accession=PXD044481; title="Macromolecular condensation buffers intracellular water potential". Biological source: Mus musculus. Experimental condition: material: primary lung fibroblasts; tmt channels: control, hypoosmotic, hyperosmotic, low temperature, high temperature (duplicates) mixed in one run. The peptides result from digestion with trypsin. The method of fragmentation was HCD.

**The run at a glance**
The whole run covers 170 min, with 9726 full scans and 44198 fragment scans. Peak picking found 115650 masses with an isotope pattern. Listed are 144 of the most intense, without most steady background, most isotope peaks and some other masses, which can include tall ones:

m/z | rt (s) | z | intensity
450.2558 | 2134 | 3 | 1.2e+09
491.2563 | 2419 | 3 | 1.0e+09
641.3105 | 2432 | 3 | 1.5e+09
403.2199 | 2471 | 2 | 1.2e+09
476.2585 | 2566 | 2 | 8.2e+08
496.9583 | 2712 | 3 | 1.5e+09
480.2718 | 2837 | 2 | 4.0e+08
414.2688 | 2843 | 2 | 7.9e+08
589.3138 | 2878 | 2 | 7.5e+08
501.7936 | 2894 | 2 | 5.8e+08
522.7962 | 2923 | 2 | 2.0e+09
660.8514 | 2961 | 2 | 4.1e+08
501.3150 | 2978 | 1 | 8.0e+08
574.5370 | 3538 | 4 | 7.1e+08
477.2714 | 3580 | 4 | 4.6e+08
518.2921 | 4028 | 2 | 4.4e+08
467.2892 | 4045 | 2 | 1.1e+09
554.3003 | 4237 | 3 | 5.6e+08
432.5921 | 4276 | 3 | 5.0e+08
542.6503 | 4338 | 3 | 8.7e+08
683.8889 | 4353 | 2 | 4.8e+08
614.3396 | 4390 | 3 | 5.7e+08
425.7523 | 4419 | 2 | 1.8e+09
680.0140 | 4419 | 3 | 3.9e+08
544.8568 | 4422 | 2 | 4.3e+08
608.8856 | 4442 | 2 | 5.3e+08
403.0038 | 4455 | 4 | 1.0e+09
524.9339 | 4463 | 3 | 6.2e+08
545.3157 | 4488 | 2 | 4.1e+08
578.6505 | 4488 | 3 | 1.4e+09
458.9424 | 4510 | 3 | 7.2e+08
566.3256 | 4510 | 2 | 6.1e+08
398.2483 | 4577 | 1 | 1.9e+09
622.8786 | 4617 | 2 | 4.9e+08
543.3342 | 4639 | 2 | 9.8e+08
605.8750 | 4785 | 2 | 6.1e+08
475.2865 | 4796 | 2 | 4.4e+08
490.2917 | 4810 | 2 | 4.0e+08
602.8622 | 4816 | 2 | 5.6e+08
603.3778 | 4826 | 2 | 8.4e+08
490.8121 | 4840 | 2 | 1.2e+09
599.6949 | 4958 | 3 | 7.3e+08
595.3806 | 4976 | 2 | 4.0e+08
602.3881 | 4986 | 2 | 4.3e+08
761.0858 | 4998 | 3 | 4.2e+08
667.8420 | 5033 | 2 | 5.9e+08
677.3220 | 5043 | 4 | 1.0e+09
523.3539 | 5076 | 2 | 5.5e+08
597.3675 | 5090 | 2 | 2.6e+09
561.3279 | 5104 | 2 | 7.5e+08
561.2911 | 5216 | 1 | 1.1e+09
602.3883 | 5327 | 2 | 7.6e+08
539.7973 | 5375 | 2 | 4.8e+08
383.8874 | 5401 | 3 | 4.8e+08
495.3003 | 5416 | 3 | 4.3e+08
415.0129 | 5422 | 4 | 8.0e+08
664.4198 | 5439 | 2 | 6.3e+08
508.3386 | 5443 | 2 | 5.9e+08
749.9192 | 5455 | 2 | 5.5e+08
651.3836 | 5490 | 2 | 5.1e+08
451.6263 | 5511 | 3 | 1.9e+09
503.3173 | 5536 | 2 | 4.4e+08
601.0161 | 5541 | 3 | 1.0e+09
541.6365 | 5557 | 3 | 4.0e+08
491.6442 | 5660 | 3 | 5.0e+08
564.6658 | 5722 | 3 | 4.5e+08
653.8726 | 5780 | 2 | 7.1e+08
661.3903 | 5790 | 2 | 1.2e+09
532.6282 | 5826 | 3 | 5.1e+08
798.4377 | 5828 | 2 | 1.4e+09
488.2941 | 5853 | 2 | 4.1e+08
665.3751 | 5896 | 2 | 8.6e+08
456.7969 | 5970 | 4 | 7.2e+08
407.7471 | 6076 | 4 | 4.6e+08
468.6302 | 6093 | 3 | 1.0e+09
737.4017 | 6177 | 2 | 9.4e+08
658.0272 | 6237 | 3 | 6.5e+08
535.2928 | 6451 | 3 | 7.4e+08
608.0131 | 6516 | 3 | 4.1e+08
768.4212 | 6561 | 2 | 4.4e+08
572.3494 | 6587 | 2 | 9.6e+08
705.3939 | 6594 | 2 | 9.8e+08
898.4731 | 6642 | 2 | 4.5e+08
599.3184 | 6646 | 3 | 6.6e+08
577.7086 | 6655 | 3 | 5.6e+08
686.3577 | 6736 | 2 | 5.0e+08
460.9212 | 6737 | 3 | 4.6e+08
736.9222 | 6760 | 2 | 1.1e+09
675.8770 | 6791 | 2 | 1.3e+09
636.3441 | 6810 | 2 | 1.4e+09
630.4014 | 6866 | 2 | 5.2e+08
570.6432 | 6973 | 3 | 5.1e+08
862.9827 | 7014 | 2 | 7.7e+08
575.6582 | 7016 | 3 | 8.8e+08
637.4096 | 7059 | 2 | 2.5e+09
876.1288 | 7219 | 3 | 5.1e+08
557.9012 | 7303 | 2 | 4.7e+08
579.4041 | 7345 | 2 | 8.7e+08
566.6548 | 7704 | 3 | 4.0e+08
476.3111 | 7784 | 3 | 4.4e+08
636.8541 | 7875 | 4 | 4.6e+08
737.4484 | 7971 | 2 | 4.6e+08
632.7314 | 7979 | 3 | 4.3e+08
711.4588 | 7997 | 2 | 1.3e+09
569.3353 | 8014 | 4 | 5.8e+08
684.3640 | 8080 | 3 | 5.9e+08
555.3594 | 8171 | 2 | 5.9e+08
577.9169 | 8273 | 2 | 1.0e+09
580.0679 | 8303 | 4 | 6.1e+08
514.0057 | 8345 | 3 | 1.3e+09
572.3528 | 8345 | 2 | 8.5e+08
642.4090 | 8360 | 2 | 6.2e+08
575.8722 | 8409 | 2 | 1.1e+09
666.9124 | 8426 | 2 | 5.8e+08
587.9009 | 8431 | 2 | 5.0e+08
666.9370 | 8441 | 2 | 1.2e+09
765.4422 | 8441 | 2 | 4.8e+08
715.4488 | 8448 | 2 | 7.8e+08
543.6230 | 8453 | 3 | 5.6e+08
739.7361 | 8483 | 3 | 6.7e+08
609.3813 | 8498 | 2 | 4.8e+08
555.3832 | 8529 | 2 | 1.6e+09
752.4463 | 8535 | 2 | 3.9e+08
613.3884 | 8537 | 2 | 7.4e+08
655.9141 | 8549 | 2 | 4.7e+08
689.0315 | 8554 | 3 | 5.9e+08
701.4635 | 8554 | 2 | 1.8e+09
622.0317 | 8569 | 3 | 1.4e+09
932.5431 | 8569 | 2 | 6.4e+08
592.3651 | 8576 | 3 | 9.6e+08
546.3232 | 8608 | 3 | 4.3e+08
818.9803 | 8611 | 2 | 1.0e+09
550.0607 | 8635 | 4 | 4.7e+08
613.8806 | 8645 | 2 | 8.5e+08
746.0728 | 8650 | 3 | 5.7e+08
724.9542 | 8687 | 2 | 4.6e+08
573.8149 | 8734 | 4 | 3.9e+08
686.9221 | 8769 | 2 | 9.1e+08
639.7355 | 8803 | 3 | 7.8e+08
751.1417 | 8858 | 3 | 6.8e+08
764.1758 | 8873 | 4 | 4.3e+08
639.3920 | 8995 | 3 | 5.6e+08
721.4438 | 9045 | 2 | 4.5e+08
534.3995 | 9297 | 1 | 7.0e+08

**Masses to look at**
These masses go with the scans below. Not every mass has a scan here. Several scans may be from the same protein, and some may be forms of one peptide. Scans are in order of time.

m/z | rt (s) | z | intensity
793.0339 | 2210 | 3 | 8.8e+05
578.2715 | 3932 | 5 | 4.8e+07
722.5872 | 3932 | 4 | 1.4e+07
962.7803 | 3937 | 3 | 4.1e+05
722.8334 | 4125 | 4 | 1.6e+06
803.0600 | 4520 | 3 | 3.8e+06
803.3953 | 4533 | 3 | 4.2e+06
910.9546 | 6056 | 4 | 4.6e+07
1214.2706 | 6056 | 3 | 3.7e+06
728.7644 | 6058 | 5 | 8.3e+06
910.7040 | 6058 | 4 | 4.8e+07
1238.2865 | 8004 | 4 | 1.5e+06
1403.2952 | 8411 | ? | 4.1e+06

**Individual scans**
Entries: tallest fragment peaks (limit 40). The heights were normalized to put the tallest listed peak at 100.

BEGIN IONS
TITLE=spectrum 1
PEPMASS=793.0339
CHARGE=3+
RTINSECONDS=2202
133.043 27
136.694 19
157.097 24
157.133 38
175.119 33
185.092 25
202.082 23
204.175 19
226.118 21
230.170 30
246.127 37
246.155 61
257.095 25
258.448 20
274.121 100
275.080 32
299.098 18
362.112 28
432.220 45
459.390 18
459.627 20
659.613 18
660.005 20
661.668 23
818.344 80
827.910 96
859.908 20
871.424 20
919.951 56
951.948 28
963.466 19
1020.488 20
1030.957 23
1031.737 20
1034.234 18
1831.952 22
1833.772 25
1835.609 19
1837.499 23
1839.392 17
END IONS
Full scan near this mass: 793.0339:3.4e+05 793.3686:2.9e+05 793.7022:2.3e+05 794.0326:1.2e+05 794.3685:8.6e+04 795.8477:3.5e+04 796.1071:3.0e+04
Annotated peaks: 175.12 -> y1 | 246.16 -> y2 | 432.22 -> y4 | 818.34 -> y7 | 859.91 -> y13++ | 951.95 -> y15++ | 274.12 -> b2 | 827.91 -> y13-CH4SO++ | 919.95 -> y15-CH4SO++ | 246.13 -> a2 | 362.11 -> int C(+57.02)NS | 133.04 -> immonium C(cam) | 230.17 -> whole tag
Peptide candidates:
1. LC(+57.02)NSPSPQM(+15.99)NGK(+229.16)PC(+57.02)EGEAR	favoured
2. LC(+57.02)NSPSP(+15.99)QMNGK(+229.16)PC(+57.02)EGEAR	outside chance
Too few site-determining ions to place the modification firmly.

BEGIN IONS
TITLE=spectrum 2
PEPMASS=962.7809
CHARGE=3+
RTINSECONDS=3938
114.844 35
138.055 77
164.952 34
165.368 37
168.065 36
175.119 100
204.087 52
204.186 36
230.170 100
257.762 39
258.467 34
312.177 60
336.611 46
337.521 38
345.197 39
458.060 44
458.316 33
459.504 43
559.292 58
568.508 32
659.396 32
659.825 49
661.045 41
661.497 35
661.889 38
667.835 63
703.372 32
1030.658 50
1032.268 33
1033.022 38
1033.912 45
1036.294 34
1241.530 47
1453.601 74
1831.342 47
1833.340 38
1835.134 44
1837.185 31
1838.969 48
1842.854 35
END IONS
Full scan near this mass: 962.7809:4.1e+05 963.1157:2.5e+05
Annotated peaks: 175.12 -> y1 | 312.18 -> y2 | 1241.53 -> y10 | 1453.60 -> y12 | 345.20 -> b1 | 559.29 -> b3 | 667.84 -> b7++ | 230.17 -> whole tag
Peptide candidates:
1. (+229.16)-DVDEC(+57.02)K(+229.16)EVPDAC(+57.02)FNHNGEHR	probable

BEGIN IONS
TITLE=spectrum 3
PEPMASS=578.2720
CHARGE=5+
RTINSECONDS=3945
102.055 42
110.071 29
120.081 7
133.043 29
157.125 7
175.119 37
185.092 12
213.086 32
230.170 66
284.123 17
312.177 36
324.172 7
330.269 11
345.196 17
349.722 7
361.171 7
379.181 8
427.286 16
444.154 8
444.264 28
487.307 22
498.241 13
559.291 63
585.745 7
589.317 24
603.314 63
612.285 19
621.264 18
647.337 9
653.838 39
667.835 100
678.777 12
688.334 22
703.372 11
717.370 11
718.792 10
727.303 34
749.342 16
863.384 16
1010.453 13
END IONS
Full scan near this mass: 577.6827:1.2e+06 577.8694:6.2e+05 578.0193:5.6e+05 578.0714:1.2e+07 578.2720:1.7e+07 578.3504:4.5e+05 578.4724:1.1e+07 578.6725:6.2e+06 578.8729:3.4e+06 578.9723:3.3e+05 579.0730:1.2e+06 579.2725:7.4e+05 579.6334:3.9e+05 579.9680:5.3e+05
Annotated peaks: 175.12 -> y1 | 312.18 -> y2 | 498.24 -> y4 | 612.29 -> y5 | 749.34 -> y6 | 863.38 -> y7 | 1010.45 -> y8 | 585.75 -> y9++ | 621.26 -> y10++ | 678.78 -> y11++ | 727.30 -> y12++ | 345.20 -> b1 | 444.26 -> b2 | 559.29 -> b3 | 688.33 -> b4 | 603.31 -> b6++ | 667.84 -> b7++ | 717.37 -> b8++ | 718.79 -> y12-NH3++ | 185.09 -> int PD-CO | 213.09 -> int PD | 284.12 -> int PDA | 444.15 -> int PDAC(+57.02) | 487.31 -> int K(+229.16)E | 647.34 -> int EC(+57.02)K(+229.16) | 102.06 -> immonium E | 110.07 -> immonium H | 120.08 -> immonium F | 133.04 -> immonium C(cam) | 230.17 -> whole tag
Peptide candidates:
1. (+229.16)-DVDEC(+57.02)K(+229.16)EVPDAC(+57.02)FNHNGEHR isolated at M+1	secure

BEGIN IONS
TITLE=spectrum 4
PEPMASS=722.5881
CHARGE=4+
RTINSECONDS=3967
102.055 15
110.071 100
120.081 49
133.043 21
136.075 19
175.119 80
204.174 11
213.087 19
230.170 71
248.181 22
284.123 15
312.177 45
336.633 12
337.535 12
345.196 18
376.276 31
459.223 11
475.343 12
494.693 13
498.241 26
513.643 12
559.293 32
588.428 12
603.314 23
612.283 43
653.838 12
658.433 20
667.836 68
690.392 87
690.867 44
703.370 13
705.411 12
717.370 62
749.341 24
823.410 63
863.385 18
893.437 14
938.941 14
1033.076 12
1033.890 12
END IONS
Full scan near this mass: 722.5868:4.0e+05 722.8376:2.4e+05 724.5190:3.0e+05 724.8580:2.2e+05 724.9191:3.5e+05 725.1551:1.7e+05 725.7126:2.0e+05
Annotated peaks: 175.12 -> y1 | 312.18 -> y2 | 498.24 -> y4 | 612.28 -> y5 | 749.34 -> y6 | 863.39 -> y7 | 345.20 -> b1 | 559.29 -> b3 | 603.31 -> b6++ | 667.84 -> b7++ | 717.37 -> b8++ | 823.41 -> b10++ | 938.94 -> b12++ | 213.09 -> int PD | 284.12 -> int PDA | 102.06 -> immonium E | 110.07 -> immonium H | 120.08 -> immonium F | 133.04 -> immonium C(cam) | 230.17 -> whole tag
Peptide candidates:
1. (+229.16)-DVDEC(+57.02)K(+229.16)EVPDAC(+57.02)FNHNGEHR isolated at M+1	secure

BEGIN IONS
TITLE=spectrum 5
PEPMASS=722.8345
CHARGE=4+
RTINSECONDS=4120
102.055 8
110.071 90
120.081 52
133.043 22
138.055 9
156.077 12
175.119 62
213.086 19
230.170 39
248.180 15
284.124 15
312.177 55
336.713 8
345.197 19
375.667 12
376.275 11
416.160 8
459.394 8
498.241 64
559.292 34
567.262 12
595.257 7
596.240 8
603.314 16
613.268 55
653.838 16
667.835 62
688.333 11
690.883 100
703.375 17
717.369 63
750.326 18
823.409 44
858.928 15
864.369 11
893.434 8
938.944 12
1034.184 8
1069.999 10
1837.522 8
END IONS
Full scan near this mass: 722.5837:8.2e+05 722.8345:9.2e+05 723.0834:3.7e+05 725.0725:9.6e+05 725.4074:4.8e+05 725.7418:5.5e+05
Annotated peaks: 175.12 -> y1 | 312.18 -> y2 | 498.24 -> y4 | 613.27 -> y5 | 750.33 -> y6 | 375.67 -> y6++ | 864.37 -> y7 | 345.20 -> b1 | 559.29 -> b3 | 688.33 -> b4 | 603.31 -> b6++ | 667.84 -> b7++ | 717.37 -> b8++ | 823.41 -> b10++ | 858.93 -> b11++ | 938.94 -> b12++ | 595.26 -> y5-H2O | 596.24 -> y5-NH3 | 213.09 -> int PD | 284.12 -> int PDA | 102.06 -> immonium E | 110.07 -> immonium H | 120.08 -> immonium F | 133.04 -> immonium C(cam) | 230.17 -> whole tag
Peptide candidates:
1. (+229.16)-DVDEC(+57.02)K(+229.16)EVPDAC(+57.02)FNHN(+0.98)GEHR isolated at M+1	probable

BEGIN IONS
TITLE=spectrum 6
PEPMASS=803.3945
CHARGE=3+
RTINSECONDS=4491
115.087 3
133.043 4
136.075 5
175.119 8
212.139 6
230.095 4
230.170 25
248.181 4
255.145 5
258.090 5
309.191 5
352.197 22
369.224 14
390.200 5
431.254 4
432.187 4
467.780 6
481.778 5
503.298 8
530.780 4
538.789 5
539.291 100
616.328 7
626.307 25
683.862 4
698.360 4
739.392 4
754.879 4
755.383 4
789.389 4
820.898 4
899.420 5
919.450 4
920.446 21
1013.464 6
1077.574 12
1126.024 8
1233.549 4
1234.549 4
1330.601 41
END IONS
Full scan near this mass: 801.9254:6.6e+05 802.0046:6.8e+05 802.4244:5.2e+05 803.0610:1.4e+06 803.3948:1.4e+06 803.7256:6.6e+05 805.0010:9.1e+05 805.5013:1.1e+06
Annotated peaks: 175.12 -> y1 | 369.22 -> y3 | 626.31 -> y5 | 739.39 -> y6 | 899.42 -> y7 | 1013.46 -> y8 | 1233.55 -> y10 | 1330.60 -> y11 | 390.20 -> b1 | 431.25 -> b3++ | 481.78 -> b4++ | 1077.57 -> b5 | 539.29 -> b5++ | 616.33 -> b7++ | 754.88 -> b9++ | 255.15 -> y2-NH3 | 352.20 -> y3-NH3 | 530.78 -> b5-NH3++ | 230.10 -> int PC(+57.02)-CO | 258.09 -> int PC(+57.02) | 432.19 -> int PGYN | 133.04 -> immonium C(cam) | 136.08 -> immonium Y | 230.17 -> whole tag | 755.38 -> b9++ iso1 | 1234.55 -> y10 iso1
Peptide candidates:
1. (+229.16)-C(+57.02)K(+229.16)NTDPGYNC(+57.02)LPC(+57.02)PPR isolated at M+1	secure

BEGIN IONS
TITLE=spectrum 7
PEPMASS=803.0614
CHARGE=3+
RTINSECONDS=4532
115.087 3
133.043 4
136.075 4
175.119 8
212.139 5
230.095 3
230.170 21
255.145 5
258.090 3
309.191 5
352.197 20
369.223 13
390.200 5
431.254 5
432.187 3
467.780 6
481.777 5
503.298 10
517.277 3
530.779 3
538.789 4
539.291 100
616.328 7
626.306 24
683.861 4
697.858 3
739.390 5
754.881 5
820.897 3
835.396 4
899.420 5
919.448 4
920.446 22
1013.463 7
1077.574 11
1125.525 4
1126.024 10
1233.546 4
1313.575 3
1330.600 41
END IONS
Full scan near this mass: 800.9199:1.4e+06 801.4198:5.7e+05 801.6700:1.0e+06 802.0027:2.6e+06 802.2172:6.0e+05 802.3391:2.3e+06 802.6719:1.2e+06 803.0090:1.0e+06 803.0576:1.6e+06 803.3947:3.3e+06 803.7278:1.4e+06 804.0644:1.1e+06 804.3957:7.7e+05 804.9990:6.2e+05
Annotated peaks: 175.12 -> y1 | 369.22 -> y3 | 626.31 -> y5 | 739.39 -> y6 | 899.42 -> y7 | 1013.46 -> y8 | 1233.55 -> y10 | 1330.60 -> y11 | 390.20 -> b1 | 431.25 -> b3++ | 481.78 -> b4++ | 1077.57 -> b5 | 539.29 -> b5++ | 616.33 -> b7++ | 697.86 -> b8++ | 754.88 -> b9++ | 255.15 -> y2-NH3 | 352.20 -> y3-NH3 | 1313.58 -> y11-NH3 | 530.78 -> b5-NH3++ | 230.10 -> int PC(+57.02)-CO | 258.09 -> int PC(+57.02) | 432.19 -> int PGYN | 133.04 -> immonium C(cam) | 136.08 -> immonium Y | 230.17 -> whole tag
Peptide candidates:
1. (+229.16)-C(+57.02)K(+229.16)NTDPGYNC(+57.02)LPC(+57.02)PPR	secure

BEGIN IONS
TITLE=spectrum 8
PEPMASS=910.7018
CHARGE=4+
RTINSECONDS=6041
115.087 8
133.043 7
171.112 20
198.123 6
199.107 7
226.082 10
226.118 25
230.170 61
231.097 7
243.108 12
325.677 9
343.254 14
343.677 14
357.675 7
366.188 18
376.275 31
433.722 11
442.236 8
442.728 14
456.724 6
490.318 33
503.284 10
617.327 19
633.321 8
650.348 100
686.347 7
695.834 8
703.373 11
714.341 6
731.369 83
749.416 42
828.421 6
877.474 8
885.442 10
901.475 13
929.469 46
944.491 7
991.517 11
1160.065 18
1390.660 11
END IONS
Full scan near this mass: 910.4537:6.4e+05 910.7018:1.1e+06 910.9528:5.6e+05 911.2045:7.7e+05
Annotated peaks: 376.28 -> y1 | 490.32 -> y2 | 650.35 -> y3 | 325.68 -> y3++ | 749.42 -> y4 | 877.47 -> y5 | 991.52 -> y6 | 343.25 -> b1 | 503.28 -> b2 | 617.33 -> b3 | 731.37 -> b4 | 828.42 -> b5 | 929.47 -> b6 | 944.49 -> b13++ | 1160.07 -> b17++ | 633.32 -> y3-NH3 | 714.34 -> b4-NH3 | 703.37 -> a4 | 901.48 -> a6 | 171.11 -> int PT-CO | 198.12 -> int PQ-CO | 199.11 -> int PT | 226.12 -> int PQ | 231.10 -> int TE | 243.11 -> int NQ | 133.04 -> immonium C(cam) | 230.17 -> whole tag
Peptide candidates:
1. (+229.16)-LC(+57.02)NNPTPQFGGK(+229.16)DC(+57.02)VGDVTENQVC(+57.02)NK(+229.16) isolated at M+1	secure

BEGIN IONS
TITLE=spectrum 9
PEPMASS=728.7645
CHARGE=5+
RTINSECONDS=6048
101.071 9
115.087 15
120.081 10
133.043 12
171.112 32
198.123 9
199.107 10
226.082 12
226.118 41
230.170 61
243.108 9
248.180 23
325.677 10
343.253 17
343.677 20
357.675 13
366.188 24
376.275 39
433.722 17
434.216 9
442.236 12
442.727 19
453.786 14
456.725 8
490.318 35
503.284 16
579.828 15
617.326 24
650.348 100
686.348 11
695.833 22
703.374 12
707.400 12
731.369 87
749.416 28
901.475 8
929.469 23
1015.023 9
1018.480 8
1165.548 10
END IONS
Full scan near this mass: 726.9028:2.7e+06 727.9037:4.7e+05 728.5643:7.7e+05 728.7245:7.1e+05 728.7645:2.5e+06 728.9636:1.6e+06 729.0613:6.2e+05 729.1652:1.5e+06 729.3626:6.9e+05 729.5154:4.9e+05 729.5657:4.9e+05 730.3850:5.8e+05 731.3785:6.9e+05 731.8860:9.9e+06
Annotated peaks: 376.28 -> y1 | 490.32 -> y2 | 650.35 -> y3 | 325.68 -> y3++ | 749.42 -> y4 | 343.25 -> b1 | 503.28 -> b2 | 617.33 -> b3 | 731.37 -> b4 | 929.47 -> b6 | 703.37 -> a4 | 901.48 -> a6 | 171.11 -> int PT-CO | 198.12 -> int PQ-CO | 199.11 -> int PT | 226.12 -> int PQ | 243.11 -> int NQ | 101.07 -> immonium Q | 120.08 -> immonium F | 133.04 -> immonium C(cam) | 230.17 -> whole tag
Peptide candidates:
1. (+229.16)-LC(+57.02)NNPTPQFGGK(+229.16)DC(+57.02)VGDVTENQVC(+57.02)NK(+229.16) isolated at M+1	probable

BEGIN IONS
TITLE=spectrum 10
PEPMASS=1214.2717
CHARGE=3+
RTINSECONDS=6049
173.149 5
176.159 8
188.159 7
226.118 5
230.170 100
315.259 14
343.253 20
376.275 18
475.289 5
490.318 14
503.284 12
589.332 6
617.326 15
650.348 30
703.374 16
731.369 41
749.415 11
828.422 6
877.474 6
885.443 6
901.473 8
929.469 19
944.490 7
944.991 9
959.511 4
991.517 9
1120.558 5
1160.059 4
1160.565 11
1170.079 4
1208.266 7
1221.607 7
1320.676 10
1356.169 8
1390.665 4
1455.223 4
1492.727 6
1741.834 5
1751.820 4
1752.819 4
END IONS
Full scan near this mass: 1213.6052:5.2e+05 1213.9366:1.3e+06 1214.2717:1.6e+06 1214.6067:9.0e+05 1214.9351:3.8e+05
Annotated peaks: 376.28 -> y1 | 490.32 -> y2 | 650.35 -> y3 | 749.42 -> y4 | 877.47 -> y5 | 991.52 -> y6 | 1120.56 -> y7 | 1221.61 -> y8 | 1320.68 -> y9 | 1492.73 -> y11 | 1751.82 -> y13 | 343.25 -> b1 | 503.28 -> b2 | 617.33 -> b3 | 731.37 -> b4 | 828.42 -> b5 | 929.47 -> b6 | 944.49 -> b13++ | 1160.06 -> b17++ | 1160.57 -> y17-H2O++ | 315.26 -> a1 | 475.29 -> a2 | 589.33 -> a3 | 703.37 -> a4 | 901.47 -> a6 | 226.12 -> int PQ | 230.17 -> whole tag | 944.99 -> b13++ iso1 | 1752.82 -> y13 iso1
Peptide candidates:
1. (+229.16)-LC(+57.02)NNPTPQFGGK(+229.16)DC(+57.02)VGDVTENQVC(+57.02)NK(+229.16) isolated at M+2	probable

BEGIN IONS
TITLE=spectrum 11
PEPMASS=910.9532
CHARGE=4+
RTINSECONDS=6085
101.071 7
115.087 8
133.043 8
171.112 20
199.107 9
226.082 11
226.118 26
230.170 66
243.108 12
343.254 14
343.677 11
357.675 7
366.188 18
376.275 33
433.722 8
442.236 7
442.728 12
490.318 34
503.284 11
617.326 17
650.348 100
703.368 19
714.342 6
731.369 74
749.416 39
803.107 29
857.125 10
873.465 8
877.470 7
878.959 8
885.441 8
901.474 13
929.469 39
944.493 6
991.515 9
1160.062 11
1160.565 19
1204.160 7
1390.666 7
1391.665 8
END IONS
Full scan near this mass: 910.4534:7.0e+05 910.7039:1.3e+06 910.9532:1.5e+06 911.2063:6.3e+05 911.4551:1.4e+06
Annotated peaks: 376.28 -> y1 | 490.32 -> y2 | 650.35 -> y3 | 749.42 -> y4 | 877.47 -> y5 | 991.52 -> y6 | 343.25 -> b1 | 503.28 -> b2 | 617.33 -> b3 | 731.37 -> b4 | 929.47 -> b6 | 944.49 -> b13++ | 1160.06 -> b17++ | 1160.57 -> y17-H2O++ | 714.34 -> b4-NH3 | 901.47 -> a6 | 171.11 -> int PT-CO | 199.11 -> int PT | 226.12 -> int PQ | 243.11 -> int NQ | 101.07 -> immonium Q | 133.04 -> immonium C(cam) | 230.17 -> whole tag
Peptide candidates:
1. (+229.16)-LC(+57.02)NNPTPQFGGK(+229.16)DC(+57.02)VGDVTENQVC(+57.02)NK(+229.16) isolated at M+2	secure

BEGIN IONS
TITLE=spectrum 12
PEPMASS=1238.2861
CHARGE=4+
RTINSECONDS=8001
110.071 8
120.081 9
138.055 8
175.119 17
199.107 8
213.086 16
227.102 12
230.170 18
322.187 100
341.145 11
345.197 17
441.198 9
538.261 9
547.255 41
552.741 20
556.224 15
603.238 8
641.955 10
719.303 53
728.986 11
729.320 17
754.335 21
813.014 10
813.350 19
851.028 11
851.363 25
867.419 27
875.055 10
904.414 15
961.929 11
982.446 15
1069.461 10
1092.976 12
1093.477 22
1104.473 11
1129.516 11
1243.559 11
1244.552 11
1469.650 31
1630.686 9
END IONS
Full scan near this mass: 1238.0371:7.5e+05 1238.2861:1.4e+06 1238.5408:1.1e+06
Annotated peaks: 175.12 -> y1 | 322.19 -> y2 | 538.26 -> y4 | 754.34 -> y6 | 867.42 -> y7 | 982.45 -> y8 | 1129.52 -> y9 | 1243.56 -> y10 | 1469.65 -> y12 | 345.20 -> b1 | 547.26 -> b3 | 719.30 -> b5 | 1104.47 -> b9 | 552.74 -> b9++ | 904.41 -> b13++ | 961.93 -> b14++ | 1092.98 -> b16++ | 728.99 -> b16+++ | 813.01 -> b18+++ | 851.03 -> b19+++ | 199.11 -> int PE-CO | 213.09 -> int PD | 227.10 -> int PE | 341.15 -> int PEN | 441.20 -> int PDID | 556.22 -> int PDIDD | 603.24 -> int PENFD | 110.07 -> immonium H | 120.08 -> immonium F | 230.17 -> whole tag | 729.32 -> b16+++ iso1 | 813.35 -> b18+++ iso1 | 851.36 -> b19+++ iso1 | 1093.48 -> b16++ iso1 | 1244.55 -> y10 iso1
Peptide candidates:
1. (+229.16)-DSDGDGRGDAC(+57.02)K(+229.16)DDFDHDNVPDIDDIC(+57.02)PENFDISETDFR isolated at M+3	favoured
2. (+229.16)-DSDGDGRGDAC(+57.02)K(+229.16)DDFDHDN(+0.98)VPDIDDIC(+57.02)PENFDISETDFR isolated at M+2	outside chance
A deamidated peptide is hard to tell from a heavier isotope of the unmodified one.

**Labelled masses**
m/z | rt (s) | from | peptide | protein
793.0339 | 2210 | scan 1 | LC(+57.02)NSPSPQM(+15.99)NGK(+229.16)PC(+57.02)EGEAR (site uncertain) | Thbs1
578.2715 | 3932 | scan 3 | (+229.16)-DVDEC(+57.02)K(+229.16)EVPDAC(+57.02)FNHNGEHR isolated at M+1 | Thbs1
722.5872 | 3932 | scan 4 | (+229.16)-DVDEC(+57.02)K(+229.16)EVPDAC(+57.02)FNHNGEHR isolated at M+1 | Thbs1
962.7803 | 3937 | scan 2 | (+229.16)-DVDEC(+57.02)K(+229.16)EVPDAC(+57.02)FNHNGEHR | Thbs1
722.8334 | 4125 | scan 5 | (+229.16)-DVDEC(+57.02)K(+229.16)EVPDAC(+57.02)FNHN(+0.98)GEHR isolated at M+1 | Thbs1
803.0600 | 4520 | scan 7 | (+229.16)-C(+57.02)K(+229.16)NTDPGYNC(+57.02)LPC(+57.02)PPR | Thbs1
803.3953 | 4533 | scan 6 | (+229.16)-C(+57.02)K(+229.16)NTDPGYNC(+57.02)LPC(+57.02)PPR isolated at M+1 | Thbs1
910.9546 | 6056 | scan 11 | (+229.16)-LC(+57.02)NNPTPQFGGK(+229.16)DC(+57.02)VGDVTENQVC(+57.02)NK(+229.16) isolated at M+2 | Thbs1
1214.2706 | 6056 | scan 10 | (+229.16)-LC(+57.02)NNPTPQFGGK(+229.16)DC(+57.02)VGDVTENQVC(+57.02)NK(+229.16) isolated at M+2 | Thbs1
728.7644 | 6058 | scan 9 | (+229.16)-LC(+57.02)NNPTPQFGGK(+229.16)DC(+57.02)VGDVTENQVC(+57.02)NK(+229.16) isolated at M+1 | Thbs1
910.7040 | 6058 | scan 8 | (+229.16)-LC(+57.02)NNPTPQFGGK(+229.16)DC(+57.02)VGDVTENQVC(+57.02)NK(+229.16) isolated at M+1 | Thbs1
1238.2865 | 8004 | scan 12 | (+229.16)-DSDGDGRGDAC(+57.02)K(+229.16)DDFDHDNVPDIDDIC(+57.02)PENFDISETDFR isolated at M+3 (uncertain) | Thbs1
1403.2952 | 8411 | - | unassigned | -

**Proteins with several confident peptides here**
- Scans 1, 2, 3, 4, 5, 6, 7, 8, 9, 10, 11 and 12: 5 peptides of Thrombospondin-1 (Thbs1, P35441). These scans cover residues 461-479, 518-543, 588-623 and 920-958 of its 1170 residues.